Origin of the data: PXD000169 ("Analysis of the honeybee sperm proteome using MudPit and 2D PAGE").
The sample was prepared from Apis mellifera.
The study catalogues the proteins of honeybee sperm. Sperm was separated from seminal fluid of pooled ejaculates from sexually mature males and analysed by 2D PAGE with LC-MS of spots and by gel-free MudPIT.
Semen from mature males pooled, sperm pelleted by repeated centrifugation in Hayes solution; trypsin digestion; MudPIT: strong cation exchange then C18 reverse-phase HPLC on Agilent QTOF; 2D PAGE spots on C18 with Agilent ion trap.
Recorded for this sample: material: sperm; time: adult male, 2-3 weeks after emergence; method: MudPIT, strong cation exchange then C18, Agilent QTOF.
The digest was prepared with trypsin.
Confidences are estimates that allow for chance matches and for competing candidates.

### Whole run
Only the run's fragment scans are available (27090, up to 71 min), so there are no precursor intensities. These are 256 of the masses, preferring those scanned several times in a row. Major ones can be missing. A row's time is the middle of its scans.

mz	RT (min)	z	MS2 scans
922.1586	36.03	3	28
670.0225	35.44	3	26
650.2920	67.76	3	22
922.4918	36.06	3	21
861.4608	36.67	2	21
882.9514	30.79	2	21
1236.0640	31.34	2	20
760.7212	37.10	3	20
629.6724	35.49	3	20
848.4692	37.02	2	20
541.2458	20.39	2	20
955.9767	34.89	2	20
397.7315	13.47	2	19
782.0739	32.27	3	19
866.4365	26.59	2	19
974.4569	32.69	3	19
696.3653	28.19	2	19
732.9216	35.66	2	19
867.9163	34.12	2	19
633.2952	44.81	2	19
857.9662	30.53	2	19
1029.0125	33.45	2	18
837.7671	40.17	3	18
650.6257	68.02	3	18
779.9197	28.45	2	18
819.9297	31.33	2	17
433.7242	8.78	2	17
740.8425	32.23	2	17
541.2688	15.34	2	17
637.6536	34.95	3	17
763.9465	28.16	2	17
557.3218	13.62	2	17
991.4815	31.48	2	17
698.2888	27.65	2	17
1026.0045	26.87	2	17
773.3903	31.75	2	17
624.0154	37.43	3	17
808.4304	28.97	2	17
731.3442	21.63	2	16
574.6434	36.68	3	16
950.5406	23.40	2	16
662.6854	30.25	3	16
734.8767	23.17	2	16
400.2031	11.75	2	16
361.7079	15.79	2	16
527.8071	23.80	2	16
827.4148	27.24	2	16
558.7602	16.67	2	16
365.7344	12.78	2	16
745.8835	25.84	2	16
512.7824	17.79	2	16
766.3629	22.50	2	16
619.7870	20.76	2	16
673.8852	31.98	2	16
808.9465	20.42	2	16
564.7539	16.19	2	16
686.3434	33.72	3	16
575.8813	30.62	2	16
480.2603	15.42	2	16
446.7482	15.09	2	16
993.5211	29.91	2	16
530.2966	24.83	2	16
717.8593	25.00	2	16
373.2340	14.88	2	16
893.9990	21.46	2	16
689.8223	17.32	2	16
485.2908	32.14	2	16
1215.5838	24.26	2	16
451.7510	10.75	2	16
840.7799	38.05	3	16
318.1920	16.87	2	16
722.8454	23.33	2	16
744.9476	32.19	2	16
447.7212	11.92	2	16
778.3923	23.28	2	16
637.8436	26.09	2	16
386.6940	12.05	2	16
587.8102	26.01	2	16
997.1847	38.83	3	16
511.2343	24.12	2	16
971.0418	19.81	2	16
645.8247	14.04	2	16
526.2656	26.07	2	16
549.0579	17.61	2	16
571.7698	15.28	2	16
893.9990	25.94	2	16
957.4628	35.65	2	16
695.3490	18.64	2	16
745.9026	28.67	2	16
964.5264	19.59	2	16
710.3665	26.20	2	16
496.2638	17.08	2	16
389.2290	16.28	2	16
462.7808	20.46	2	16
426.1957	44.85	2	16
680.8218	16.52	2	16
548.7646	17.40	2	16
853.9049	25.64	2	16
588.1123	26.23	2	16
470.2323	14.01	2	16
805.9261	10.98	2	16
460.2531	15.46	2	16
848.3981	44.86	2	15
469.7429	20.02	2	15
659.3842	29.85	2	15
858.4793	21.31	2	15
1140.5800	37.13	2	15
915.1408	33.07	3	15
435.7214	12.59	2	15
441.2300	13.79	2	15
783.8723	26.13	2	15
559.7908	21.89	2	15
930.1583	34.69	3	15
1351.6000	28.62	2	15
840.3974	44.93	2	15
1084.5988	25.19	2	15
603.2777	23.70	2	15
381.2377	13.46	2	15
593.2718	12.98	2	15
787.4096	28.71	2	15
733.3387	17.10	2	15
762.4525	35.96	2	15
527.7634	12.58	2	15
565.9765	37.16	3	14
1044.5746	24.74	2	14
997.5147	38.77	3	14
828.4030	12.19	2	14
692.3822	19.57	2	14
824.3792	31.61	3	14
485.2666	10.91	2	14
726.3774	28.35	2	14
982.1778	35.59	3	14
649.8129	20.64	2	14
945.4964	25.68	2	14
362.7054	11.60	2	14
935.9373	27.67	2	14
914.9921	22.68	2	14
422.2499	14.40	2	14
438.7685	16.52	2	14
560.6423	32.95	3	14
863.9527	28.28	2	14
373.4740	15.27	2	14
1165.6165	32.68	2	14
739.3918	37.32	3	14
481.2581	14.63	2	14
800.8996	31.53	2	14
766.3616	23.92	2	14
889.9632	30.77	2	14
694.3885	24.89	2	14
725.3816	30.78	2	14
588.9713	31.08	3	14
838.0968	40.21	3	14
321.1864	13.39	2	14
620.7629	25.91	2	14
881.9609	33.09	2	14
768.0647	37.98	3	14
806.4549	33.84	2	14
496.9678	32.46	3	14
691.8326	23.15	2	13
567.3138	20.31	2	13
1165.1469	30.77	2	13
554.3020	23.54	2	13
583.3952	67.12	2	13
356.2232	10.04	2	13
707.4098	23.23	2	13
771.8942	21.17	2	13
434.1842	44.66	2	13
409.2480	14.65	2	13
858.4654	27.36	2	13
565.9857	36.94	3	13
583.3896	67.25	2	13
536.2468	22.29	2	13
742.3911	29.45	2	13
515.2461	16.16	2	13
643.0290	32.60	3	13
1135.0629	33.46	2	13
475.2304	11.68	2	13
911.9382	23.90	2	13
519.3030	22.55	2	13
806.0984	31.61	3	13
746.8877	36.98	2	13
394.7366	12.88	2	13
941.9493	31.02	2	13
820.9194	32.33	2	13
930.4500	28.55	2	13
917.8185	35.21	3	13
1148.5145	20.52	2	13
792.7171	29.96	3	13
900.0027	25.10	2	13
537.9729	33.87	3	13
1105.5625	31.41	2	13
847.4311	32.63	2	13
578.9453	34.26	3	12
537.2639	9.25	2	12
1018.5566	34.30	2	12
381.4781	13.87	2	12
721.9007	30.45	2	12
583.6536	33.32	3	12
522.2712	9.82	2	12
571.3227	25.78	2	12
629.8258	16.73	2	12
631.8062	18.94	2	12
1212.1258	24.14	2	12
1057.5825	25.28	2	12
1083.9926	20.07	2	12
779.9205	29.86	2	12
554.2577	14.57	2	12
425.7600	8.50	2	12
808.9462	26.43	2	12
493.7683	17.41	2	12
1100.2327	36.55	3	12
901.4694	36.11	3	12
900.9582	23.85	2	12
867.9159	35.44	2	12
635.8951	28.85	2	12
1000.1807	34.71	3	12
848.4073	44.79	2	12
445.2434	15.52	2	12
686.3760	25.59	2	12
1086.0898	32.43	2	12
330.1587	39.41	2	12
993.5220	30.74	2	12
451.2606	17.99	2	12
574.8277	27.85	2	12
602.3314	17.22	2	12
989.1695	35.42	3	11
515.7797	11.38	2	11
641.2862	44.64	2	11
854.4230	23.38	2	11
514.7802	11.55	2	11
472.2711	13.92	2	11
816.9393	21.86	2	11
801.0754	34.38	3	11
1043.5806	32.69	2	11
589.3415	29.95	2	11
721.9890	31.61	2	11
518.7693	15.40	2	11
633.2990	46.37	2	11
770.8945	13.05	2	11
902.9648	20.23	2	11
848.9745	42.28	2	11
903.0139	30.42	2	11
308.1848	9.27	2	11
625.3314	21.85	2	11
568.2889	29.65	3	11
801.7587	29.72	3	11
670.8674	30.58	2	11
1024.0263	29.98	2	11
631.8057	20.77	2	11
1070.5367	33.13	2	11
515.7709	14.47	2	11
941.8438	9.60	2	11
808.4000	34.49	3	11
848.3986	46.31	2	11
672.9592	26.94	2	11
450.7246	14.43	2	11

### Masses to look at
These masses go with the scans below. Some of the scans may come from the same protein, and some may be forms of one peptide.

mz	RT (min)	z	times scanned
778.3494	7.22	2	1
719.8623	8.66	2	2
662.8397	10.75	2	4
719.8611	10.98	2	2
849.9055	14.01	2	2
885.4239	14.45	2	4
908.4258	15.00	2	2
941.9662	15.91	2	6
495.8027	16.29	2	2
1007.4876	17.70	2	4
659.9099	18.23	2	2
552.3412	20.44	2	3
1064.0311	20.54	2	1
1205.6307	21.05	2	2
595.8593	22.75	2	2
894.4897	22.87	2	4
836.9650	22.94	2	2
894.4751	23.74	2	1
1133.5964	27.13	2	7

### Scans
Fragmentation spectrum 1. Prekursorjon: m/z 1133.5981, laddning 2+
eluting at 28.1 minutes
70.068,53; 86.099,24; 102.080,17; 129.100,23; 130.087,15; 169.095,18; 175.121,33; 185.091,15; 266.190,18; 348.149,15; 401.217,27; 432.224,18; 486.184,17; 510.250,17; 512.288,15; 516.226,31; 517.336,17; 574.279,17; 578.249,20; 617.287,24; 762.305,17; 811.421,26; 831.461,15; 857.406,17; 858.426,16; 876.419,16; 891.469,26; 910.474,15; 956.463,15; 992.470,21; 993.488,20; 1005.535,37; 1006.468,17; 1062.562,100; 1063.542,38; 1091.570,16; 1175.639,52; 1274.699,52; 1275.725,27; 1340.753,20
Ranking:
1. YTTLDADLVVIGGGPGGYVASIK - good
Assignments:
| m/z | ion |
|---|---|
| 70.068 | P immonium |
| 86.099 | L/I immonium |
| 129.100 | y(1)-H2O |
| 130.087 | y(1)-NH3 |
| 348.149 | b(3)-H2O |
| 517.336 | y(5) |
| 762.305 | b(7)-H2O |
| 891.469 | y(9) |
| 992.470 | b(9) |
| 993.488 | b(9)+i |
| 1005.535 | y(11) |
| 1062.562 | y(12) |
| 1091.570 | b(10) |
| 1175.639 | y(13) |
| 1274.699 | y(14) |

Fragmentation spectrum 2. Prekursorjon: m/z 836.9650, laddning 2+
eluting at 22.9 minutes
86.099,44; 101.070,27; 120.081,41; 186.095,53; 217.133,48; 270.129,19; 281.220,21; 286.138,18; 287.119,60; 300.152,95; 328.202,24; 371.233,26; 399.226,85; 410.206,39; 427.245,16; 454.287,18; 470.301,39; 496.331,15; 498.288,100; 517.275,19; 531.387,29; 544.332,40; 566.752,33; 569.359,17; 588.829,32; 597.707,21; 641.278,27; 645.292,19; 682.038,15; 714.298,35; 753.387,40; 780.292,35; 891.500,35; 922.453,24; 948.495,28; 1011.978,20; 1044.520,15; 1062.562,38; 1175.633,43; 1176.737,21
Ranking:
1. ADLVVIGGGPGGYVASIK - good
Assignments:
| m/z | ion |
|---|---|
| 86.099 | L/I immonium |
| 300.152 | b(3) |
| 399.226 | b(4) |
| 427.245 | internal-DLVV |
| 470.301 | a(5) |
| 498.288 | b(5) |
| 891.500 | y(9) |
| 948.495 | y(10) |
| 1044.520 | y(12)-H2O |
| 1062.562 | y(12) |
| 1175.633 | y(13) |

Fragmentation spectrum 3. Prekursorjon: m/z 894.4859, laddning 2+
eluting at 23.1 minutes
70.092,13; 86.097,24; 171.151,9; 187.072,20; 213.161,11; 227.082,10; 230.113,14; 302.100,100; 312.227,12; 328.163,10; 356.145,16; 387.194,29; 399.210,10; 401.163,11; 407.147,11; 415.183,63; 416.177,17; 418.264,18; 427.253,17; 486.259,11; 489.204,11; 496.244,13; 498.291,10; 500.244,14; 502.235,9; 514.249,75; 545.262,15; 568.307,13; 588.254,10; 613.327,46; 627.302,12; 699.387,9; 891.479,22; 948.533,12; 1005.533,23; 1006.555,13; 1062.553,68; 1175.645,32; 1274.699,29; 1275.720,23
Against scan 2, the neutral mass is about 115.04 Da heavier. Recurring here: that scan's y(12) and y(13). Moved by the same mass: that scan's b(3) to 415.183 (b(4) here), b(5) to 613.327 (b(6) here).
Ranking:
1. DADLVVIGGGPGGYVASIK - good
Assignments:
| m/z | ion |
|---|---|
| 86.097 | L/I immonium |
| 187.072 | b(2) |
| 213.161 | internal-LV |
| 302.100 | b(3) |
| 312.227 | internal-LVV |
| 415.183 | b(4) |
| 418.264 | y(4) |
| 427.253 | internal-DLVV |
| 486.259 | a(5) |
| 496.244 | b(5)-H2O |
| 514.249 | b(5) |
| 613.327 | b(6) |
| 891.479 | y(9) |
| 948.533 | y(10) |
| 1005.533 | y(11) |
| 1062.553 | y(12) |
| 1175.645 | y(13) |
| 1274.699 | y(14) |
| 1275.720 | y(14)+i |

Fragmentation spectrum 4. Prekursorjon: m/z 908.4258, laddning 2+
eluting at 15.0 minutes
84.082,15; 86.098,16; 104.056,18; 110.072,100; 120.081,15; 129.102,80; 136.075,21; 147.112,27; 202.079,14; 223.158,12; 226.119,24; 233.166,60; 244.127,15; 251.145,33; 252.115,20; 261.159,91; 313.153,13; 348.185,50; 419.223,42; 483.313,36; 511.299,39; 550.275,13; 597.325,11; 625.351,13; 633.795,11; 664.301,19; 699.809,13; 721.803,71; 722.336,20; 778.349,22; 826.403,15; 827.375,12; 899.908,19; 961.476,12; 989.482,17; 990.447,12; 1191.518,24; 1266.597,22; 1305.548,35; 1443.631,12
Ranking:
1. FLLHNSNYYNMASNK - firm
Assignments:
| m/z | ion |
|---|---|
| 84.082 | K-NH3 immonium |
| 86.098 | L/I immonium |
| 110.072 | H immonium |
| 120.081 | F immonium |
| 129.102 | y(1)-H2O |
| 136.075 | Y immonium |
| 147.112 | y(1) |
| 202.079 | internal-NS |
| 223.158 | internal-LH-CO |
| 233.166 | a(2) |
| 244.127 | y(2)-NH3 |
| 251.145 | internal-LH |
| 261.159 | b(2) |
| 348.185 | y(3) |
| 419.223 | y(4) |
| 483.313 | a(4) |
| 511.299 | b(4) |
| 550.275 | y(5) |
| 625.351 | b(5) |
| 633.795 | b(10)(2+) |
| 664.301 | y(6) |
| 721.803 | y(12)(2+) |
| 778.349 | b(13)(2+) |
| 826.403 | b(7) |
| 827.375 | y(7) |
| 899.908 | prec-NH3(2+) |
| 961.476 | a(8) |
| 989.482 | b(8) |
| 990.447 | y(8) |
| 1191.518 | y(10) |
| 1266.597 | b(10) |
| 1305.548 | y(11) |

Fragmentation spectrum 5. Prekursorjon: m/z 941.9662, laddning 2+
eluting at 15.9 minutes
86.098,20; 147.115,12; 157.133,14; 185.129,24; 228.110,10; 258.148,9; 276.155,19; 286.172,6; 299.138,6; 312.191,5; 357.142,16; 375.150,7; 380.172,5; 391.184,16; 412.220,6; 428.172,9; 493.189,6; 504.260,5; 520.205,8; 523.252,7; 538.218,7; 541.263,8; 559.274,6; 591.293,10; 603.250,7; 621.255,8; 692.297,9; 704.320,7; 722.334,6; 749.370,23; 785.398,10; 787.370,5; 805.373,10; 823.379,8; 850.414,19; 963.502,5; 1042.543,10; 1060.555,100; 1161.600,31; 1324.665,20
Ranking:
1. IATGSEYTPLTGTSIDEK - firm
Assignments:
| m/z | ion |
|---|---|
| 86.098 | L/I immonium |
| 147.115 | y(1) |
| 157.133 | a(2) |
| 185.129 | b(2) |
| 258.148 | y(2)-H2O |
| 276.155 | y(2) |
| 286.172 | b(3) |
| 312.191 | internal-TPL |
| 375.150 | internal-TGSE |
| 391.184 | y(3) |
| 412.220 | b(5)-H2O |
| 504.260 | y(4) |
| 541.263 | b(6)-H2O |
| 559.274 | b(6) |
| 591.293 | y(5) |
| 704.320 | b(7)-H2O |
| 722.334 | b(7) |
| 749.370 | y(7) |
| 805.373 | b(8)-H2O |
| 823.379 | b(8) |
| 850.414 | y(8) |
| 963.502 | y(9) |
| 1042.543 | y(10)-H2O |
| 1060.555 | y(10) |
| 1161.600 | y(11) |
| 1324.665 | y(12) |

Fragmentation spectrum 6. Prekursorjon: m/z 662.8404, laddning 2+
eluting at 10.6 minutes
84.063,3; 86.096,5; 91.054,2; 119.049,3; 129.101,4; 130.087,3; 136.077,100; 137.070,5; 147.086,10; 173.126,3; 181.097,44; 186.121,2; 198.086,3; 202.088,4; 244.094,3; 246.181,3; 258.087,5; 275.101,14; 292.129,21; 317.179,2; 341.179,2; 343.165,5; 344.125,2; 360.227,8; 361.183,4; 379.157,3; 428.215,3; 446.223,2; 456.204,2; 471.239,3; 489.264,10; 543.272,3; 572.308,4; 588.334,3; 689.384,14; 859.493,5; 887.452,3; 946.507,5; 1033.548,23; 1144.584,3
Ranking:
1. YQSSGITVENVK - firm
Assignments:
| m/z | ion |
|---|---|
| 86.096 | L/I immonium |
| 129.101 | y(1)-H2O |
| 130.087 | y(1)-NH3 |
| 136.077 | Y immonium |
| 244.094 | internal-EN |
| 246.181 | y(2) |
| 275.101 | b(2)-NH3 |
| 292.129 | b(2) |
| 343.165 | internal-VEN |
| 360.227 | y(3) |
| 379.157 | b(3) |
| 489.264 | y(4) |
| 572.308 | y(11)-H2O(2+) |
| 588.334 | y(5) |
| 689.384 | y(6) |
| 859.493 | y(8) |
| 946.507 | y(9) |
| 1033.548 | y(10) |
| 1144.584 | y(11)-NH3 |

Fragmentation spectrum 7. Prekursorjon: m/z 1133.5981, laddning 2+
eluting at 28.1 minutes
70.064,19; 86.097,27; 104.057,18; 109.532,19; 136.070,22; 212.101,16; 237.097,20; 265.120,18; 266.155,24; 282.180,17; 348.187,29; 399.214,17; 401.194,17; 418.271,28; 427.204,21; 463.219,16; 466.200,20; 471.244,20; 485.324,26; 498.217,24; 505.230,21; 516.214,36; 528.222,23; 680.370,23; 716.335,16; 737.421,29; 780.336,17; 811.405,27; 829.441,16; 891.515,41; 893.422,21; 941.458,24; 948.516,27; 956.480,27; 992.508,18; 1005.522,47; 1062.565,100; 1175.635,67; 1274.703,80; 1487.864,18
Same precursor as scan 1 and at about the same time. Recurring here: scan 1's y(11), y(12), y(13) and y(14).
Ranking:
1. YTTLDADLVVIGGGPGGYVASIK - firm
Assignments:
| m/z | ion |
|---|---|
| 70.064 | P immonium |
| 86.097 | L/I immonium |
| 212.101 | internal-GGP |
| 265.120 | b(2) |
| 418.271 | y(4) |
| 737.421 | y(7) |
| 780.336 | b(7) |
| 891.515 | y(9) |
| 893.422 | b(8) |
| 948.516 | y(10) |
| 992.508 | b(9) |
| 1005.522 | y(11) |
| 1062.565 | y(12) |
| 1175.635 | y(13) |
| 1274.703 | y(14) |

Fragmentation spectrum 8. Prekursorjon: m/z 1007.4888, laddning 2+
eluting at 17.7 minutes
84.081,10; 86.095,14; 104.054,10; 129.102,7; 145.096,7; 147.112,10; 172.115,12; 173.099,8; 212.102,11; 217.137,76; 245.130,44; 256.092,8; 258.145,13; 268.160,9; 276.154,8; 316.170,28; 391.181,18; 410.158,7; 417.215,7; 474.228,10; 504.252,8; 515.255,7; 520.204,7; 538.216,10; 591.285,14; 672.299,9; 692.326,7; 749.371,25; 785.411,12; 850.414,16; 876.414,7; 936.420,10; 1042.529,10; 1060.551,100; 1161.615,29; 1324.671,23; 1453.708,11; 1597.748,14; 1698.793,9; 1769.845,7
Against scan 5, the neutral mass is about 131.05 Da heavier. Recurring here: that scan's y(3), y(4), y(5), y(7), y(8), y(10), y(11) and y(12). Moved by the same mass: that scan's b(2) to 316.170 (b(3) here), b(3) to 417.215 (b(4) here).
Ranking:
1. MIATGSEYTPLTGTSIDEK - firm
Assignments:
| m/z | ion |
|---|---|
| 84.081 | K-NH3 immonium |
| 86.095 | L/I immonium |
| 104.054 | M immonium |
| 129.102 | y(1)-H2O |
| 147.112 | y(1) |
| 217.137 | a(2) |
| 245.130 | b(2) |
| 258.145 | y(2)-H2O |
| 276.154 | y(2) |
| 316.170 | b(3) |
| 391.181 | y(3) |
| 417.215 | b(4) |
| 474.228 | b(5) |
| 504.252 | y(4) |
| 591.285 | y(5) |
| 672.299 | b(7)-H2O |
| 692.326 | y(6) |
| 749.371 | y(7) |
| 850.414 | y(8) |
| 876.414 | y(17)-H2O(2+) |
| 936.420 | b(9)-H2O |
| 1042.529 | y(10)-H2O |
| 1060.551 | y(10) |
| 1161.615 | y(11) |
| 1324.671 | y(12) |
| 1453.708 | y(13) |
| 1597.748 | y(15) |
| 1698.793 | y(16) |
| 1769.845 | y(17) |

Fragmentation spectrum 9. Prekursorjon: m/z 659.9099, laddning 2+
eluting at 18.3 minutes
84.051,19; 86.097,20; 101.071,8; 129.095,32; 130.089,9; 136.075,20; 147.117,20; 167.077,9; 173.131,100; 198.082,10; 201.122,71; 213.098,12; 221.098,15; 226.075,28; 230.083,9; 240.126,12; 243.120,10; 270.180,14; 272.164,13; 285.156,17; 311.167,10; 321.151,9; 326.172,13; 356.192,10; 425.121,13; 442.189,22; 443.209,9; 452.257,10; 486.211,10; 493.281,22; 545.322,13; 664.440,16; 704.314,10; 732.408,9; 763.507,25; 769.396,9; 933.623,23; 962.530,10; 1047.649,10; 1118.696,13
Ranking:
1. SLANGIVLLYKK - firm
Assignments:
| m/z | ion |
|---|---|
| 86.097 | L/I immonium |
| 130.089 | y(1)-NH3 |
| 136.075 | Y immonium |
| 147.117 | y(1) |
| 173.131 | a(2) |
| 201.122 | b(2) |
| 270.180 | internal-GIV |
| 272.164 | b(3) |
| 285.156 | internal-NGI |
| 356.192 | internal-LANG |
| 443.209 | b(5) |
| 664.440 | y(5) |
| 763.507 | y(6) |
| 933.623 | y(8) |
| 1047.649 | y(9) |
| 1118.696 | y(10) |

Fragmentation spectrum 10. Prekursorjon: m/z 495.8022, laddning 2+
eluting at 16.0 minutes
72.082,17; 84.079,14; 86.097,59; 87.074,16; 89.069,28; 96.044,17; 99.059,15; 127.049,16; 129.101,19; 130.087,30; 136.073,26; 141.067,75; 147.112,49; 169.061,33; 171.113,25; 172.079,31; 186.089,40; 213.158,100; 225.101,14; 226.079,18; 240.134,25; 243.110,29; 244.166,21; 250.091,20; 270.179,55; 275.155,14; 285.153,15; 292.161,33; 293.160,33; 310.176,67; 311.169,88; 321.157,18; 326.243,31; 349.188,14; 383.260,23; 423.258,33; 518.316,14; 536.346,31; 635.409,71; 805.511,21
Ranking:
1. ANGIVLLYK - firm
Assignments:
| m/z | ion |
|---|---|
| 72.082 | V immonium |
| 84.079 | K-NH3 immonium |
| 86.097 | L/I immonium |
| 129.101 | y(1)-H2O |
| 130.087 | y(1)-NH3 |
| 136.073 | Y immonium |
| 147.112 | y(1) |
| 169.061 | b(2)-NH3 |
| 171.113 | internal-GI |
| 186.089 | b(2) |
| 213.158 | internal-IV |
| 225.101 | b(3)-H2O |
| 226.079 | b(3)-NH3 |
| 243.110 | b(3) |
| 270.179 | internal-GIV |
| 285.153 | internal-NGI |
| 292.161 | y(2)-H2O |
| 310.176 | y(2) |
| 326.243 | internal-IVL |
| 383.260 | internal-GIVL |
| 423.258 | y(3) |
| 536.346 | y(4) |
| 635.409 | y(5) |
| 805.511 | y(7) |

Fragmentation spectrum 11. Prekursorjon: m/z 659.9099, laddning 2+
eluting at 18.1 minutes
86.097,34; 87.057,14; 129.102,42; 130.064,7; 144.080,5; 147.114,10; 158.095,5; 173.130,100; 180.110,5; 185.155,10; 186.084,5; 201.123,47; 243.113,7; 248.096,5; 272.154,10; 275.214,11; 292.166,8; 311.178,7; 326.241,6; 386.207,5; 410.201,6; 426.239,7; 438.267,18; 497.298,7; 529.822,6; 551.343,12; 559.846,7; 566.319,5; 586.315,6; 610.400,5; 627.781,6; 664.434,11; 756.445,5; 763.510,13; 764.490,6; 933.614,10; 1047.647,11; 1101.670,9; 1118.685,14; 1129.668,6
Same precursor as scan 9 and at about the same time. Recurring here: that scan's b(2), y(1), y(5), y(6), y(8), y(9) and y(10).
Ranking:
1. SLANGIVLLYKK - firm
Assignments:
| m/z | ion |
|---|---|
| 86.097 | L/I immonium |
| 87.057 | N immonium |
| 129.102 | y(1)-H2O |
| 147.114 | y(1) |
| 158.095 | internal-AN-CO |
| 173.130 | a(2) |
| 186.084 | internal-AN |
| 201.123 | b(2) |
| 272.154 | b(3) |
| 275.214 | y(2) |
| 292.166 | internal-YK |
| 326.241 | internal-IVL |
| 386.207 | b(4) |
| 438.267 | y(3) |
| 551.343 | y(4) |
| 559.846 | y(10)(2+) |
| 664.434 | y(5) |
| 763.510 | y(6) |
| 933.614 | y(8) |
| 1047.647 | y(9) |
| 1101.670 | y(10)-NH3 |
| 1118.685 | y(10) |

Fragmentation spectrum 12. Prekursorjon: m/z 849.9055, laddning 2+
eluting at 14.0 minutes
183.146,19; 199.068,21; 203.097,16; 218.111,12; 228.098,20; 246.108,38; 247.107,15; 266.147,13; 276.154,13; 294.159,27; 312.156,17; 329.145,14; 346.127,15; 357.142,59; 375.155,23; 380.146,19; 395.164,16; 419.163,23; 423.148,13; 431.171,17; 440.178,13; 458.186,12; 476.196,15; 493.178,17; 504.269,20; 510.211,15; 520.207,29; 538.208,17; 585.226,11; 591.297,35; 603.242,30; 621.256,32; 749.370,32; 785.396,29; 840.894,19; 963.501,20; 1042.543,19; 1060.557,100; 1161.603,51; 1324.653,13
Relative to scan 5, this peptide measures about 184.12 Da lighter. Recurring here: scan 5's y(2), y(4), y(5), y(7), y(9), y(10), y(11) and y(12). Moved by the same mass: that scan's b(6) to 375.155 (b(4) here), b(7) to 538.208 (b(5) here).
Ranking:
1. TGSEYTPLTGTSIDEK - firm
Assignments:
| m/z | ion |
|---|---|
| 218.111 | a(3) |
| 228.098 | b(3)-H2O |
| 246.108 | b(3) |
| 247.107 | b(3)+i |
| 276.154 | y(2) |
| 357.142 | b(4)-H2O |
| 375.155 | b(4) |
| 380.146 | internal-SEY |
| 504.269 | y(4) |
| 520.207 | b(5)-H2O |
| 538.208 | b(5) |
| 591.297 | y(5) |
| 621.256 | b(6)-H2O |
| 749.370 | y(7) |
| 840.894 | prec-H2O(2+) |
| 963.501 | y(9) |
| 1042.543 | y(10)-H2O |
| 1060.557 | y(10) |
| 1161.603 | y(11) |
| 1324.653 | y(12) |

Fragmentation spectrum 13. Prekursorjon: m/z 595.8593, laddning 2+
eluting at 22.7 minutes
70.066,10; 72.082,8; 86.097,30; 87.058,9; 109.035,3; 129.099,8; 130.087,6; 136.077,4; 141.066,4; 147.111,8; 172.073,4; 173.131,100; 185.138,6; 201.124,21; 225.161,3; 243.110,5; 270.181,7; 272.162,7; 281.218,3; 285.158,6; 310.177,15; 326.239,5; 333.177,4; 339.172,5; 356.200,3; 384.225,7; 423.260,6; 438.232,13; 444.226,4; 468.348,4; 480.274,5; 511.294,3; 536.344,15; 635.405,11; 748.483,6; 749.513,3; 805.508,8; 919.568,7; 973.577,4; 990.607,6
Relative to scan 9, this peptide measures about 128.10 Da lighter. Recurring here: scan 9's b(2) and b(3). Moved by the same mass: scan 9's y(5) to 536.344 (y(4) here), y(6) to 635.405 (y(5) here), y(8) to 805.508 (y(7) here), y(9) to 919.568 (y(8) here), y(10) to 990.607 (y(9) here).
Ranking:
1. SLANGIVLLYK - firm
Assignments:
| m/z | ion |
|---|---|
| 72.082 | V immonium |
| 86.097 | L/I immonium |
| 87.058 | N immonium |
| 129.099 | y(1)-H2O |
| 130.087 | y(1)-NH3 |
| 136.077 | Y immonium |
| 147.111 | y(1) |
| 172.073 | internal-NG |
| 173.131 | a(2) |
| 201.124 | b(2) |
| 243.110 | internal-ANG |
| 270.181 | internal-GIV |
| 272.162 | b(3) |
| 285.158 | internal-NGI |
| 310.177 | y(2) |
| 326.239 | internal-IVL |
| 384.225 | internal-NGIV |
| 423.260 | y(3) |
| 536.344 | y(4) |
| 635.405 | y(5) |
| 748.483 | y(6) |
| 805.508 | y(7) |
| 919.568 | y(8) |
| 973.577 | y(9)-NH3 |
| 990.607 | y(9) |

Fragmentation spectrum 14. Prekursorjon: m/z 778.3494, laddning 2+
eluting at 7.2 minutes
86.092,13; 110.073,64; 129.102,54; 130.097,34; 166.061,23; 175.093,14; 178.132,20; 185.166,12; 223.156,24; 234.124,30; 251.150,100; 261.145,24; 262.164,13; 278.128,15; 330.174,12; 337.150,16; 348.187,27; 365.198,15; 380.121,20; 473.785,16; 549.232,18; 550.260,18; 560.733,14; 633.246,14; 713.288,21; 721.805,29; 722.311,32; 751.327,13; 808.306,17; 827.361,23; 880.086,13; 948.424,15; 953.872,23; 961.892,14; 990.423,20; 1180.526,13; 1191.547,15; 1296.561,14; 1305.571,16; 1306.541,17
Relative to scan 4, the neutral mass is about 260.15 Da lighter. The peaks in common include scan 4's y(3), y(7), y(11) and y(12)(2+). Shifted by that mass: that scan's b(4) to 251.150 (b(2) here), b(5) to 365.198 (b(3) here).
Ranking:
1. LHNSNYYNMASNK - firm
Assignments:
| m/z | ion |
|---|---|
| 110.073 | H immonium |
| 129.102 | y(1)-H2O |
| 223.156 | a(2) |
| 251.150 | b(2) |
| 330.174 | y(3)-H2O |
| 348.187 | y(3) |
| 365.198 | b(3) |
| 549.232 | b(5)-NH3 |
| 550.260 | y(5) |
| 560.733 | b(9)-NH3(2+) |
| 713.288 | y(12)-NH3(2+) |
| 721.805 | y(12)(2+) |
| 722.311 | y(12)(2+)+i |
| 827.361 | y(7) |
| 990.423 | y(8) |
| 1191.547 | y(10) |
| 1305.571 | y(11) |

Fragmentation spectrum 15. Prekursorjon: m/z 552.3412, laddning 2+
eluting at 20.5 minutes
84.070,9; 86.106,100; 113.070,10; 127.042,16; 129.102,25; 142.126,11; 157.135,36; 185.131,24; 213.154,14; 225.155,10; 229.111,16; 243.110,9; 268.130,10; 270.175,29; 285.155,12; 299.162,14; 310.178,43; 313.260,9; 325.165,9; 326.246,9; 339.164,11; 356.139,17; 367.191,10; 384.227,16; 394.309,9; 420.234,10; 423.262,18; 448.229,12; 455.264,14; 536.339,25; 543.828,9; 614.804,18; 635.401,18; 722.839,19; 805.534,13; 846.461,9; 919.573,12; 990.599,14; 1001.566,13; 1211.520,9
Relative to scan 13, this peptide measures about 87.04 Da lighter. Shared peaks include that scan's y(2), y(3), y(4), y(5), y(8) and y(9). Shifted by that mass: that scan's b(3) to 185.131 (b(2) here).
Ranking:
1. LANGIVLLYK - firm
Assignments:
| m/z | ion |
|---|---|
| 129.102 | y(1)-H2O |
| 157.135 | a(2) |
| 185.131 | b(2) |
| 243.110 | internal-ANG |
| 285.155 | internal-NGI |
| 299.162 | b(3) |
| 310.178 | y(2) |
| 326.246 | internal-IVL |
| 339.164 | b(4)-NH3 |
| 384.227 | internal-NGIV |
| 423.262 | y(3) |
| 536.339 | y(4) |
| 543.828 | prec-NH3(2+) |
| 635.401 | y(5) |
| 805.534 | y(7) |
| 919.573 | y(8) |
| 990.599 | y(9) |

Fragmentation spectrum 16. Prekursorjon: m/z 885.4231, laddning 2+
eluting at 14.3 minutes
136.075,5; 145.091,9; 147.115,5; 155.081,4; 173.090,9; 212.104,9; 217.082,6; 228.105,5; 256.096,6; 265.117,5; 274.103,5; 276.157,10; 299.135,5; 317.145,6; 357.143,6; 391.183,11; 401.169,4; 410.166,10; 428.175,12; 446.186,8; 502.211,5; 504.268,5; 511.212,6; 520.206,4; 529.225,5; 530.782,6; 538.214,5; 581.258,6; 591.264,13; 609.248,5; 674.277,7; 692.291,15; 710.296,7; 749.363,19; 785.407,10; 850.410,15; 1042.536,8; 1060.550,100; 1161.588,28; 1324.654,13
Relative to scan 12, the neutral mass is about 71.04 Da heavier. Recurring here: scan 12's y(2), y(4), y(7), y(10), y(11) and y(12). Shifted by that mass: that scan's b(3) to 317.145 (b(4) here), b(4) to 446.186 (b(5) here), b(5) to 609.248 (b(6) here).
Ranking:
1. ATGSEYTPLTGTSIDEK - firm
Assignments:
| m/z | ion |
|---|---|
| 136.075 | Y immonium |
| 147.115 | y(1) |
| 155.081 | b(2)-H2O |
| 173.090 | b(2) |
| 212.104 | b(3)-H2O |
| 217.082 | internal-SE |
| 256.096 | internal-GSE-H2O |
| 265.117 | internal-YT |
| 274.103 | internal-GSE |
| 276.157 | y(2) |
| 299.135 | b(4)-H2O |
| 317.145 | b(4) |
| 391.183 | y(3) |
| 428.175 | b(5)-H2O |
| 446.186 | b(5) |
| 504.268 | y(4) |
| 530.782 | y(10)(2+) |
| 581.258 | a(6) |
| 609.248 | b(6) |
| 692.291 | b(7)-H2O |
| 710.296 | b(7) |
| 749.363 | y(7) |
| 850.410 | y(8) |
| 1042.536 | y(10)-H2O |
| 1060.550 | y(10) |
| 1161.588 | y(11) |
| 1324.654 | y(12) |

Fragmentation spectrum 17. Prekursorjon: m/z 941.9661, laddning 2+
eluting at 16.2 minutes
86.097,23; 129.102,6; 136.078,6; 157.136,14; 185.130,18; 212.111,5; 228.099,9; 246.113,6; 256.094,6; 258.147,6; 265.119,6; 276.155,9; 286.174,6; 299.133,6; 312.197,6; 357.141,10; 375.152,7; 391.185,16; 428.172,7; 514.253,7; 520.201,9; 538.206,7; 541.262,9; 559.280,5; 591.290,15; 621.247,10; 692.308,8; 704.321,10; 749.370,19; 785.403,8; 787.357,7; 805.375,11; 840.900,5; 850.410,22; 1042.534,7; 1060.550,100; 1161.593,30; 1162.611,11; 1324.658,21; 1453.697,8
The same precursor as scan 5 and at about the same time. The peaks in common include scan 5's y(2), y(3), y(5), y(7), y(8), y(10), y(11) and y(12).
Ranking:
1. IATGSEYTPLTGTSIDEK - firm
Assignments:
| m/z | ion |
|---|---|
| 86.097 | L/I immonium |
| 129.102 | y(1)-H2O |
| 136.078 | Y immonium |
| 157.136 | a(2) |
| 185.130 | b(2) |
| 258.147 | y(2)-H2O |
| 265.119 | internal-YT |
| 276.155 | y(2) |
| 286.174 | b(3) |
| 375.152 | internal-TGSE |
| 391.185 | y(3) |
| 541.262 | b(6)-H2O |
| 559.280 | b(6) |
| 591.290 | y(5) |
| 704.321 | b(7)-H2O |
| 749.370 | y(7) |
| 805.375 | b(8)-H2O |
| 840.900 | y(16)-H2O(2+) |
| 850.410 | y(8) |
| 1042.534 | y(10)-H2O |
| 1060.550 | y(10) |
| 1161.593 | y(11) |
| 1162.611 | y(11)+i |
| 1324.658 | y(12) |
| 1453.697 | y(13) |

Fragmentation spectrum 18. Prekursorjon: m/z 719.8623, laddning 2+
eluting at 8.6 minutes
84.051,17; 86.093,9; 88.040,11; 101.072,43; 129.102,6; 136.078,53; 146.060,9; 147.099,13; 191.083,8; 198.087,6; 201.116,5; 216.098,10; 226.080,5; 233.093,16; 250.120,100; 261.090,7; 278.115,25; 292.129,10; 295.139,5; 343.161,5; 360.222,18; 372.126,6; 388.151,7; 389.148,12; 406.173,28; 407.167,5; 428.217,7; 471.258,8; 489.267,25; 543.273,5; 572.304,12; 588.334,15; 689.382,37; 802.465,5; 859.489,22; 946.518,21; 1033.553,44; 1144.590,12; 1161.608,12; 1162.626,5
Against scan 6, the neutral mass is about 114.04 Da heavier. The peaks in common include scan 6's y(3), y(4), y(5), y(6), y(8), y(9) and y(10). Shifted by that mass: scan 6's b(2) to 406.173 (b(3) here).
Ranking:
1. NYQSSGITVENVK - firm
Assignments:
| m/z | ion |
|---|---|
| 101.072 | Q immonium |
| 129.102 | y(1)-H2O |
| 136.078 | Y immonium |
| 198.087 | internal-QS-H2O |
| 216.098 | internal-QS |
| 250.120 | a(2) |
| 261.090 | b(2)-NH3 |
| 278.115 | b(2) |
| 292.129 | internal-YQ |
| 343.161 | internal-VEN |
| 360.222 | y(3) |
| 389.148 | b(3)-NH3 |
| 406.173 | b(3) |
| 471.258 | y(4)-H2O |
| 489.267 | y(4) |
| 572.304 | y(11)-H2O(2+) |
| 588.334 | y(5) |
| 689.382 | y(6) |
| 802.465 | y(7) |
| 859.489 | y(8) |
| 946.518 | y(9) |
| 1033.553 | y(10) |
| 1144.590 | y(11)-NH3 |
| 1161.608 | y(11) |
| 1162.626 | y(11)+i |

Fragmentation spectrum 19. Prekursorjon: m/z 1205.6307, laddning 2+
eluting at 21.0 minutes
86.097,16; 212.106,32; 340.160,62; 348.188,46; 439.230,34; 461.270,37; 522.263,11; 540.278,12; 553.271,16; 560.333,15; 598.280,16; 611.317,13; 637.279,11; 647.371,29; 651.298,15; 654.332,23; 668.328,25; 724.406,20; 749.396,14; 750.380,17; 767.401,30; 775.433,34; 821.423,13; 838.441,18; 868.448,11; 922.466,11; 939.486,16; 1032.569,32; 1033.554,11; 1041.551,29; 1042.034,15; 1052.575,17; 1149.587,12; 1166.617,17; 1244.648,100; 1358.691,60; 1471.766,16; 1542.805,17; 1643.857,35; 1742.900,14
Ranking:
1. ITNPNQVTALNPDGSIQSVINSK - firm
Assignments:
| m/z | ion |
|---|---|
| 86.097 | L/I immonium |
| 212.106 | internal-NP |
| 340.160 | internal-PNQ |
| 348.188 | y(3) |
| 439.230 | internal-PNQV |
| 461.270 | y(4) |
| 522.263 | b(5)-H2O |
| 540.278 | b(5) |
| 560.333 | y(5) |
| 598.280 | internal-PDGSIQ |
| 611.317 | internal-PNQVTA |
| 647.371 | y(6) |
| 651.298 | b(6)-NH3 |
| 668.328 | b(6) |
| 749.396 | b(7)-H2O |
| 750.380 | b(7)-NH3 |
| 767.401 | b(7) |
| 775.433 | y(7) |
| 868.448 | b(8) |
| 922.466 | b(9)-NH3 |
| 939.486 | b(9) |
| 1032.569 | y(10) |
| 1041.551 | y(20)(2+) |
| 1052.575 | b(10) |
| 1149.587 | b(11)-NH3 |
| 1166.617 | b(11) |
| 1244.648 | y(12) |
| 1358.691 | y(13) |
| 1471.766 | y(14) |
| 1542.805 | y(15) |
| 1643.857 | y(16) |
| 1742.900 | y(17) |

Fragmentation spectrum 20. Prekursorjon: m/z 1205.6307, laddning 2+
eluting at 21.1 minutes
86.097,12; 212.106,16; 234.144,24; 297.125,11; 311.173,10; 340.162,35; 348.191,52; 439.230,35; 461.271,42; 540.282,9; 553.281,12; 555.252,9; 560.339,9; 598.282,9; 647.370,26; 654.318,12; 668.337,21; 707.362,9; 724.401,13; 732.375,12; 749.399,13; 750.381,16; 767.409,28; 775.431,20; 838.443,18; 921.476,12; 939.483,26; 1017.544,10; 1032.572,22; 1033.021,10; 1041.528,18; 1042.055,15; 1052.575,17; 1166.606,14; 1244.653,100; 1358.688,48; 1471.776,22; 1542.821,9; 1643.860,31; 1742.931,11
Same precursor as scan 19 and at about the same time. The peaks in common include scan 19's y(10), y(12), y(13), y(14), y(15), y(16), y(17) and y(20)(2+).
Ranking:
1. ITNPNQVTALNPDGSIQSVINSK - firm
Assignments:
| m/z | ion |
|---|---|
| 86.097 | L/I immonium |
| 212.106 | internal-NP |
| 234.144 | y(2) |
| 311.173 | b(3)-H2O |
| 340.162 | internal-PNQ |
| 348.191 | y(3) |
| 439.230 | internal-PNQV |
| 461.271 | y(4) |
| 540.282 | b(5) |
| 560.339 | y(5) |
| 598.282 | internal-PDGSIQ |
| 647.370 | y(6) |
| 668.337 | b(6) |
| 749.399 | b(7)-H2O |
| 750.381 | b(7)-NH3 |
| 767.409 | b(7) |
| 775.431 | y(7) |
| 921.476 | b(9)-H2O |
| 939.483 | b(9) |
| 1032.572 | y(10) |
| 1033.021 | y(20)-NH3(2+) |
| 1041.528 | y(20)(2+) |
| 1052.575 | b(10) |
| 1166.606 | b(11) |
| 1244.653 | y(12) |
| 1358.688 | y(13) |
| 1471.776 | y(14) |
| 1542.821 | y(15) |
| 1643.860 | y(16) |
| 1742.931 | y(17) |

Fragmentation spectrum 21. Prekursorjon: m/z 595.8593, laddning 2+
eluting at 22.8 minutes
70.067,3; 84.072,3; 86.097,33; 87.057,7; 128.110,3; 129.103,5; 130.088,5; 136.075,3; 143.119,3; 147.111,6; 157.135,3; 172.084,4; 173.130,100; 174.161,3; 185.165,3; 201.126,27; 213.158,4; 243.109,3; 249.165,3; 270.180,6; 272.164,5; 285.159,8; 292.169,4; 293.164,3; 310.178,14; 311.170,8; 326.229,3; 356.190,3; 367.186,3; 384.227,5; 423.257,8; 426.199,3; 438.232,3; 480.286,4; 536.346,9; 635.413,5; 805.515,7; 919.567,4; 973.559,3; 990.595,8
The same precursor as scan 13 and at about the same time. The peaks in common include that scan's y(1), y(2), y(3), y(4), y(5), y(7), y(8) and y(9).
Ranking:
1. SLANGIVLLYK - firm
Assignments:
| m/z | ion |
|---|---|
| 86.097 | L/I immonium |
| 87.057 | N immonium |
| 129.103 | y(1)-H2O |
| 130.088 | y(1)-NH3 |
| 136.075 | Y immonium |
| 147.111 | y(1) |
| 173.130 | a(2) |
| 185.165 | internal-IV-CO |
| 201.126 | b(2) |
| 213.158 | internal-IV |
| 243.109 | internal-ANG |
| 270.180 | internal-GIV |
| 272.164 | b(3) |
| 285.159 | internal-NGI |
| 292.169 | y(2)-H2O |
| 310.178 | y(2) |
| 356.190 | internal-LANG |
| 384.227 | internal-NGIV |
| 423.257 | y(3) |
| 426.199 | b(5)-NH3 |
| 536.346 | y(4) |
| 635.413 | y(5) |
| 805.515 | y(7) |
| 919.567 | y(8) |
| 973.559 | y(9)-NH3 |
| 990.595 | y(9) |

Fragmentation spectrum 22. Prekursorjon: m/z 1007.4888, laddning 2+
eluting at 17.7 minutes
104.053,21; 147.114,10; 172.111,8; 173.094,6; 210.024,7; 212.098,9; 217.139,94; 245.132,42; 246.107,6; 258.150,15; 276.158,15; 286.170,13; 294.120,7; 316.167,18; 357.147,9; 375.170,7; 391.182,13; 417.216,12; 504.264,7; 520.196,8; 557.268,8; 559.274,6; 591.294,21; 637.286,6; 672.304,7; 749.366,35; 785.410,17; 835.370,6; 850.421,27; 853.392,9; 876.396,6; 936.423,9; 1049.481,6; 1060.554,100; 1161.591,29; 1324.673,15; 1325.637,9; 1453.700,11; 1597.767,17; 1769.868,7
Same precursor as scan 8 and at about the same time. The peaks in common include scan 8's y(7), y(8), y(10), y(11), y(12), y(13), y(15) and y(17).
Ranking:
1. MIATGSEYTPLTGTSIDEK - firm
Assignments:
| m/z | ion |
|---|---|
| 104.053 | M immonium |
| 147.114 | y(1) |
| 173.094 | internal-AT |
| 217.139 | a(2) |
| 245.132 | b(2) |
| 246.107 | internal-TGS |
| 258.150 | y(2)-H2O |
| 276.158 | y(2) |
| 316.167 | b(3) |
| 391.182 | y(3) |
| 417.216 | b(4) |
| 504.264 | y(4) |
| 591.294 | y(5) |
| 672.304 | b(7)-H2O |
| 749.366 | y(7) |
| 835.370 | b(8)-H2O |
| 850.421 | y(8) |
| 853.392 | b(8) |
| 876.396 | y(17)-H2O(2+) |
| 936.423 | b(9)-H2O |
| 1060.554 | y(10) |
| 1161.591 | y(11) |
| 1324.673 | y(12) |
| 1453.700 | y(13) |
| 1597.767 | y(15) |
| 1769.868 | y(17) |

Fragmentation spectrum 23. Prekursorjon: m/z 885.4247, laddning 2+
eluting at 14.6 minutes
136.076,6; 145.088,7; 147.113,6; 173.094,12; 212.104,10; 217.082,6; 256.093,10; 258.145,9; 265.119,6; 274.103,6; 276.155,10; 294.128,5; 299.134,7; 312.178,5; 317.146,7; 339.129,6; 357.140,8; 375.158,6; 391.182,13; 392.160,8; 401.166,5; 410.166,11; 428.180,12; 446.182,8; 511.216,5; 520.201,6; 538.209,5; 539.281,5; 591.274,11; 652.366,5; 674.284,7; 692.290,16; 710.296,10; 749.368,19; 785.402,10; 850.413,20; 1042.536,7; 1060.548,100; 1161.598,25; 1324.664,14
The same precursor as scan 16 and at about the same time. Shared peaks include that scan's y(1), y(2), y(3), y(7), y(8), y(10), y(11) and y(12).
Ranking:
1. ATGSEYTPLTGTSIDEK - firm
Assignments:
| m/z | ion |
|---|---|
| 136.076 | Y immonium |
| 147.113 | y(1) |
| 173.094 | b(2) |
| 212.104 | b(3)-H2O |
| 217.082 | internal-SE |
| 256.093 | internal-GSE-H2O |
| 258.145 | y(2)-H2O |
| 265.119 | internal-YT |
| 274.103 | internal-GSE |
| 276.155 | y(2) |
| 299.134 | b(4)-H2O |
| 317.146 | b(4) |
| 391.182 | y(3) |
| 428.180 | b(5)-H2O |
| 446.182 | b(5) |
| 692.290 | b(7)-H2O |
| 710.296 | b(7) |
| 749.368 | y(7) |
| 850.413 | y(8) |
| 1042.536 | y(10)-H2O |
| 1060.548 | y(10) |
| 1161.598 | y(11) |
| 1324.664 | y(12) |

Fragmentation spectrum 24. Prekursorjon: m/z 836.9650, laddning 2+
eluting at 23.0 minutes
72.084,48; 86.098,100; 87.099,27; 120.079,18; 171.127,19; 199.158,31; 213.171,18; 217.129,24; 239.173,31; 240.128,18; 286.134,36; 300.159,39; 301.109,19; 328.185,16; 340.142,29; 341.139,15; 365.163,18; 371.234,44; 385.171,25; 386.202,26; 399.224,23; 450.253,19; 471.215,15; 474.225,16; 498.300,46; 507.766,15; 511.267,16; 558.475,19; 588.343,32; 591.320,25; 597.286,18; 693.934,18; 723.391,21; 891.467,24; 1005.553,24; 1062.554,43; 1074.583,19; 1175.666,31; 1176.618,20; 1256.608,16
Same precursor as scan 2 and at about the same time. Recurring here: that scan's b(3), b(4), b(5) and y(12).
Ranking:
1. ADLVVIGGGPGGYVASIK - good
Assignments:
| m/z | ion |
|---|---|
| 72.084 | V immonium |
| 86.098 | L/I immonium |
| 300.159 | b(3) |
| 371.234 | a(4) |
| 399.224 | b(4) |
| 498.300 | b(5) |
| 588.343 | y(13)(2+) |
| 891.467 | y(9) |
| 1005.553 | y(11) |
| 1062.554 | y(12) |
| 1175.666 | y(13) |

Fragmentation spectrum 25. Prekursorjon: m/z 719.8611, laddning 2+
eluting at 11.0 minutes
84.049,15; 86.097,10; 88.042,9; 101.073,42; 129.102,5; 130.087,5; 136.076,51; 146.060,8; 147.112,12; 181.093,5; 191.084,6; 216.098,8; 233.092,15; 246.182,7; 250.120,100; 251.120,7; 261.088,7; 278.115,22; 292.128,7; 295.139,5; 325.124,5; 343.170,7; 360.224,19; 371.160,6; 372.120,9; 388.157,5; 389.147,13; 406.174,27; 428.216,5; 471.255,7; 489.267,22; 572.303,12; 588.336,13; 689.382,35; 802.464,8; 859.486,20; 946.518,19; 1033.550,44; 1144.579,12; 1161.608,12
Same precursor as scan 18, but 2 min later. Shared peaks include that scan's y(4), y(5), y(6), y(7), y(8), y(9), y(10) and y(11).
Ranking:
1. NYQSSGITVENVK - firm
Assignments:
| m/z | ion |
|---|---|
| 86.097 | L/I immonium |
| 101.073 | Q immonium |
| 129.102 | y(1)-H2O |
| 130.087 | y(1)-NH3 |
| 136.076 | Y immonium |
| 147.112 | y(1) |
| 216.098 | internal-QS |
| 246.182 | y(2) |
| 250.120 | a(2) |
| 251.120 | a(2)+i |
| 261.088 | b(2)-NH3 |
| 278.115 | b(2) |
| 292.128 | internal-YQ |
| 360.224 | y(3) |
| 388.157 | b(3)-H2O |
| 389.147 | b(3)-NH3 |
| 406.174 | b(3) |
| 471.255 | y(4)-H2O |
| 489.267 | y(4) |
| 572.303 | y(11)-H2O(2+) |
| 588.336 | y(5) |
| 689.382 | y(6) |
| 802.464 | y(7) |
| 859.486 | y(8) |
| 946.518 | y(9) |
| 1033.550 | y(10) |
| 1144.579 | y(11)-NH3 |
| 1161.608 | y(11) |

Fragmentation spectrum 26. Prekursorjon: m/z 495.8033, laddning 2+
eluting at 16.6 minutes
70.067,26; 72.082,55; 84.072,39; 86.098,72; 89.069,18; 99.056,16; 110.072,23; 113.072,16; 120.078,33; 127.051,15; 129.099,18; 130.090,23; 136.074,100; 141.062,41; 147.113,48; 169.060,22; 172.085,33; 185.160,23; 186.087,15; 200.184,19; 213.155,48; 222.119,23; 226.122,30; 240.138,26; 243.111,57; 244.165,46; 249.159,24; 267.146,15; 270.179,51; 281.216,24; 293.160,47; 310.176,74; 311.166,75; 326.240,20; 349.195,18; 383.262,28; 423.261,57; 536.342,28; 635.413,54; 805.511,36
Same precursor as scan 10. Recurring here: scan 10's b(2), b(3), y(1), y(2), y(3), y(4), y(5) and y(7).
Ranking:
1. ANGIVLLYK - firm
Assignments:
| m/z | ion |
|---|---|
| 72.082 | V immonium |
| 86.098 | L/I immonium |
| 129.099 | y(1)-H2O |
| 136.074 | Y immonium |
| 147.113 | y(1) |
| 169.060 | b(2)-NH3 |
| 186.087 | b(2) |
| 243.111 | b(3) |
| 270.179 | internal-GIV |
| 310.176 | y(2) |
| 326.240 | internal-IVL |
| 383.262 | internal-GIVL |
| 423.261 | y(3) |
| 536.342 | y(4) |
| 635.413 | y(5) |
| 805.511 | y(7) |

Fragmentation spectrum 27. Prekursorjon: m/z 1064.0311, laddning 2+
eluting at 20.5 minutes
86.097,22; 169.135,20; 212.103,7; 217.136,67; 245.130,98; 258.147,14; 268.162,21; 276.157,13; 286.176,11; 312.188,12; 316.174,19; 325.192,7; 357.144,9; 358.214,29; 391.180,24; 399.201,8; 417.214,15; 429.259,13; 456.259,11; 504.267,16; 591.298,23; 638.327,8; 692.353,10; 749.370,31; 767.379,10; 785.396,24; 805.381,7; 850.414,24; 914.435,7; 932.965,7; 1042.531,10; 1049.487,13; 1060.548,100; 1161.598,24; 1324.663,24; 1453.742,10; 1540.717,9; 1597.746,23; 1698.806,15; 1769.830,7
Compared with scan 8, this peptide measures about 113.08 Da heavier. Recurring here: scan 8's y(7), y(8), y(10), y(11), y(12), y(15), y(16) and y(17). Moved by the same mass: that scan's b(2) to 358.214 (b(3) here), b(3) to 429.259 (b(4) here).
Ranking:
1. IMIATGSEYTPLTGTSIDEK - firm
Assignments:
| m/z | ion |
|---|---|
| 86.097 | L/I immonium |
| 217.136 | a(2) |
| 245.130 | b(2) |
| 258.147 | y(2)-H2O |
| 268.162 | internal-IAT-H2O |
| 276.157 | y(2) |
| 286.176 | internal-IAT |
| 312.188 | internal-TPL |
| 316.174 | internal-MIA |
| 358.214 | b(3) |
| 391.180 | y(3) |
| 417.214 | internal-MIAT |
| 429.259 | b(4) |
| 504.267 | y(4) |
| 591.298 | y(5) |
| 692.353 | y(6) |
| 749.370 | y(7) |
| 785.396 | b(8)-H2O |
| 850.414 | y(8) |
| 932.965 | y(18)-H2O(2+) |
| 1042.531 | y(10)-H2O |
| 1049.487 | b(10)-H2O |
| 1060.548 | y(10) |
| 1161.598 | y(11) |
| 1324.663 | y(12) |
| 1453.742 | y(13) |
| 1540.717 | y(14) |
| 1597.746 | y(15) |
| 1698.806 | y(16) |
| 1769.830 | y(17) |

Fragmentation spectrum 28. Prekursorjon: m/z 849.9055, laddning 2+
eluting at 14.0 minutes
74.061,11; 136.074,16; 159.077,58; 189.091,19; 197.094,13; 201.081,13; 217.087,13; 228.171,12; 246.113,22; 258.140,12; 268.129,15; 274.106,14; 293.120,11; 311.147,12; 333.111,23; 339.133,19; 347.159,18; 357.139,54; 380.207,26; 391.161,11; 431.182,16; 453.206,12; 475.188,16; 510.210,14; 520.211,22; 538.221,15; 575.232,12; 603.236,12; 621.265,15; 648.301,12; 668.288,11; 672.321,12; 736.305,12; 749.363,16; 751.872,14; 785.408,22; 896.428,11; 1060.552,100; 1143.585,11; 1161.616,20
The same precursor as scan 12 and at about the same time. Shared peaks include that scan's b(3), b(5), y(7), y(10) and y(11).
Ranking:
1. TGSEYTPLTGTSIDEK - good
Assignments:
| m/z | ion |
|---|---|
| 74.061 | a(1) |
| 136.074 | Y immonium |
| 159.077 | b(2) |
| 189.091 | internal-TS |
| 217.087 | internal-SE |
| 246.113 | b(3) |
| 258.140 | y(2)-H2O |
| 274.106 | internal-GSE |
| 293.120 | internal-EY |
| 347.159 | internal-TGTS |
| 357.139 | b(4)-H2O |
| 520.211 | b(5)-H2O |
| 538.221 | b(5) |
| 621.265 | b(6)-H2O |
| 736.305 | b(7) |
| 749.363 | y(7) |
| 1060.552 | y(10) |
| 1143.585 | y(11)-H2O |
| 1161.616 | y(11) |

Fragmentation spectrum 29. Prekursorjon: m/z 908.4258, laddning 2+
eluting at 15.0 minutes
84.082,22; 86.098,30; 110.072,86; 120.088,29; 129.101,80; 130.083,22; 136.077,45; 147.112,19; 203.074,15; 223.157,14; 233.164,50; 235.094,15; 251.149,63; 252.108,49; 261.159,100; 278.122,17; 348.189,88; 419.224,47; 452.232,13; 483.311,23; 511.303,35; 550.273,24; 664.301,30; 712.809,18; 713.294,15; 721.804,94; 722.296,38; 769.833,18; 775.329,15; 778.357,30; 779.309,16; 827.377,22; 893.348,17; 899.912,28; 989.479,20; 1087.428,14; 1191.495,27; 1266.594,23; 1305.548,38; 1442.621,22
Same precursor as scan 4 and at about the same time. Shared peaks include scan 4's y(3), y(4), y(5), y(6), y(7), y(10), y(11) and y(12)(2+).
Ranking:
1. FLLHNSNYYNMASNK - firm
Assignments:
| m/z | ion |
|---|---|
| 84.082 | K-NH3 immonium |
| 86.098 | L/I immonium |
| 110.072 | H immonium |
| 129.101 | y(1)-H2O |
| 130.083 | y(1)-NH3 |
| 136.077 | Y immonium |
| 147.112 | y(1) |
| 223.157 | internal-LH-CO |
| 233.164 | a(2) |
| 251.149 | internal-LH |
| 252.108 | internal-HN |
| 261.159 | b(2) |
| 348.189 | y(3) |
| 419.224 | y(4) |
| 452.232 | internal-LHNS |
| 483.311 | a(4) |
| 511.303 | b(4) |
| 550.273 | y(5) |
| 664.301 | y(6) |
| 712.809 | y(12)-H2O(2+) |
| 713.294 | y(12)-NH3(2+) |
| 721.804 | y(12)(2+) |
| 722.296 | y(12)(2+)+i |
| 769.833 | b(13)-NH3(2+) |
| 778.357 | b(13)(2+) |
| 827.377 | y(7) |
| 899.912 | prec-NH3(2+) |
| 989.479 | b(8) |
| 1087.428 | y(9)-NH3 |
| 1191.495 | y(10) |
| 1266.594 | b(10) |
| 1305.548 | y(11) |
| 1442.621 | y(12) |

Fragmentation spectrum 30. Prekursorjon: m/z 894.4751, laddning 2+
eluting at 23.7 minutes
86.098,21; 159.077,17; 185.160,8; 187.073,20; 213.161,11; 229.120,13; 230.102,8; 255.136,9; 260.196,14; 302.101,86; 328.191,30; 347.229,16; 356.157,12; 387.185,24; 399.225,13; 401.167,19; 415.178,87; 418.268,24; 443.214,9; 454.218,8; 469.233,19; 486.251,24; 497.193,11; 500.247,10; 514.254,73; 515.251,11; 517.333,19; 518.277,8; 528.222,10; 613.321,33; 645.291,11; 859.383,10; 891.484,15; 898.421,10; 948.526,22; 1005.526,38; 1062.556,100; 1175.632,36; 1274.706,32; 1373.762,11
The same precursor as scan 3. Recurring here: that scan's b(6), y(4), y(9), y(10), y(11), y(12), y(13) and y(14).
Ranking:
1. DADLVVIGGGPGGYVASIK - firm
Assignments:
| m/z | ion |
|---|---|
| 86.098 | L/I immonium |
| 159.077 | a(2) |
| 187.073 | b(2) |
| 213.161 | internal-LV |
| 229.120 | internal-DL |
| 260.196 | y(2) |
| 302.101 | b(3) |
| 328.191 | internal-DLV |
| 347.229 | y(3) |
| 387.185 | a(4) |
| 399.225 | internal-ADLV |
| 415.178 | b(4) |
| 418.268 | y(4) |
| 486.251 | a(5) |
| 514.254 | b(5) |
| 515.251 | b(5)+i |
| 517.333 | y(5) |
| 613.321 | b(6) |
| 891.484 | y(9) |
| 948.526 | y(10) |
| 1005.526 | y(11) |
| 1062.556 | y(12) |
| 1175.632 | y(13) |
| 1274.706 | y(14) |
| 1373.762 | y(15) |

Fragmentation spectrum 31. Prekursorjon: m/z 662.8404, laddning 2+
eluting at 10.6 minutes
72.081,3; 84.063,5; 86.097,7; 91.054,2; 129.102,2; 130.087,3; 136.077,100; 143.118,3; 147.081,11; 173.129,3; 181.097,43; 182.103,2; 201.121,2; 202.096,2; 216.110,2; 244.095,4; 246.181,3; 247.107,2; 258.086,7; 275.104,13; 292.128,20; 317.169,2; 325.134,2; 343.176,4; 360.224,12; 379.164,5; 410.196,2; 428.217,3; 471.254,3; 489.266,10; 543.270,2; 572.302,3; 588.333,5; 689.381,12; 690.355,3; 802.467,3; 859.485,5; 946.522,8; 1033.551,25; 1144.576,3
Same precursor as scan 6 and at about the same time. The peaks in common include that scan's y(2), y(3), y(4), y(5), y(6), y(8), y(9) and y(10).
Ranking:
1. YQSSGITVENVK - firm
Assignments:
| m/z | ion |
|---|---|
| 72.081 | V immonium |
| 86.097 | L/I immonium |
| 129.102 | y(1)-H2O |
| 130.087 | y(1)-NH3 |
| 136.077 | Y immonium |
| 173.129 | internal-TV-CO |
| 201.121 | internal-TV |
| 244.095 | internal-EN |
| 246.181 | y(2) |
| 275.104 | b(2)-NH3 |
| 292.128 | b(2) |
| 360.224 | y(3) |
| 379.164 | b(3) |
| 471.254 | y(4)-H2O |
| 489.266 | y(4) |
| 572.302 | y(11)-H2O(2+) |
| 588.333 | y(5) |
| 689.381 | y(6) |
| 802.467 | y(7) |
| 859.485 | y(8) |
| 946.522 | y(9) |
| 1033.551 | y(10) |
| 1144.576 | y(11)-NH3 |

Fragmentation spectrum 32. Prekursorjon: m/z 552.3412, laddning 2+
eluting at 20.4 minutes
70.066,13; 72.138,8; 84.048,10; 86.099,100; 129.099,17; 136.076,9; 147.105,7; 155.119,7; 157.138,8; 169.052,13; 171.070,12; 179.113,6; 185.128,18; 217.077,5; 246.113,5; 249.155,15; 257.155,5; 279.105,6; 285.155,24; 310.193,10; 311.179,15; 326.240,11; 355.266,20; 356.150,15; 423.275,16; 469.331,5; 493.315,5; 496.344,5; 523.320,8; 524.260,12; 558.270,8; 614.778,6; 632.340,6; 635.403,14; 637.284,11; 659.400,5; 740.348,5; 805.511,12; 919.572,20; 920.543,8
Same precursor as scan 15 and at about the same time. The peaks in common include that scan's b(2), y(5) and y(8).
Ranking:
1. LANGIVLLYK - fair
Assignments:
| m/z | ion |
|---|---|
| 86.099 | L/I immonium |
| 129.099 | y(1)-H2O |
| 136.076 | Y immonium |
| 157.138 | a(2) |
| 185.128 | b(2) |
| 285.155 | internal-NGI |
| 326.240 | internal-IVL |
| 423.275 | y(3) |
| 635.403 | y(5) |
| 805.511 | y(7) |
| 919.572 | y(8) |

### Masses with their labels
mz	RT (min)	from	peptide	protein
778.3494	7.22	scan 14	LHNSNYYNMASNK	Dihydrolipoyl dehydrogenase (A0A7M7MTH1)
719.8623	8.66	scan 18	NYQSSGITVENVK	Dihydrolipoyl dehydrogenase (A0A7M7MTH1)
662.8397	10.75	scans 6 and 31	YQSSGITVENVK	Dihydrolipoyl dehydrogenase (A0A7M7MTH1)
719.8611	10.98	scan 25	NYQSSGITVENVK	Dihydrolipoyl dehydrogenase (A0A7M7MTH1)
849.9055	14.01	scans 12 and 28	TGSEYTPLTGTSIDEK	Dihydrolipoyl dehydrogenase (A0A7M7MTH1)
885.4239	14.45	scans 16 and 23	ATGSEYTPLTGTSIDEK	Dihydrolipoyl dehydrogenase (A0A7M7MTH1)
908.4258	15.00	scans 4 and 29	FLLHNSNYYNMASNK	Dihydrolipoyl dehydrogenase (A0A7M7MTH1)
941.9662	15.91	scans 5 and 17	IATGSEYTPLTGTSIDEK	Dihydrolipoyl dehydrogenase (A0A7M7MTH1)
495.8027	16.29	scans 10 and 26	ANGIVLLYK	Dihydrolipoyl dehydrogenase (A0A7M7MTH1)
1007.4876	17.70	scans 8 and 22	MIATGSEYTPLTGTSIDEK	Dihydrolipoyl dehydrogenase (A0A7M7MTH1)
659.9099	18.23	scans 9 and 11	SLANGIVLLYKK	Dihydrolipoyl dehydrogenase (A0A7M7MTH1)
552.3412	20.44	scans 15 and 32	LANGIVLLYK	Dihydrolipoyl dehydrogenase (A0A7M7MTH1)
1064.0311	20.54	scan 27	IMIATGSEYTPLTGTSIDEK	Dihydrolipoyl dehydrogenase (A0A7M7MTH1)
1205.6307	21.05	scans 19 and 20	ITNPNQVTALNPDGSIQSVINSK	Dihydrolipoyl dehydrogenase (A0A7M7MTH1)
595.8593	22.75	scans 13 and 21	SLANGIVLLYK	Dihydrolipoyl dehydrogenase (A0A7M7MTH1)
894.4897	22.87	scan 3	DADLVVIGGGPGGYVASIK	Dihydrolipoyl dehydrogenase (A0A7M7MTH1)
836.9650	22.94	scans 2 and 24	ADLVVIGGGPGGYVASIK	Dihydrolipoyl dehydrogenase (A0A7M7MTH1)
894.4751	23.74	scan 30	DADLVVIGGGPGGYVASIK	Dihydrolipoyl dehydrogenase (A0A7M7MTH1)
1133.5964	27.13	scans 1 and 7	YTTLDADLVVIGGGPGGYVASIK	Dihydrolipoyl dehydrogenase (A0A7M7MTH1)

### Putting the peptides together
- Scans 1, 2, 3, 4, 5, 6, 7, 8, 9, 10, 11, 12, 13, 14, 15, 16, 17, 18, 19, 20, 21, 22, 23, 24, 25, 26, 27, 28, 29, 30 and 31: 17 peptides of Dihydrolipoyl dehydrogenase (LOC102655391, A0A7M7MTH1). These scans cover residues 34-56, 87-114, 130-141, 153-175 and 177-196 of its 507 residues. Scan 32 may belong here too.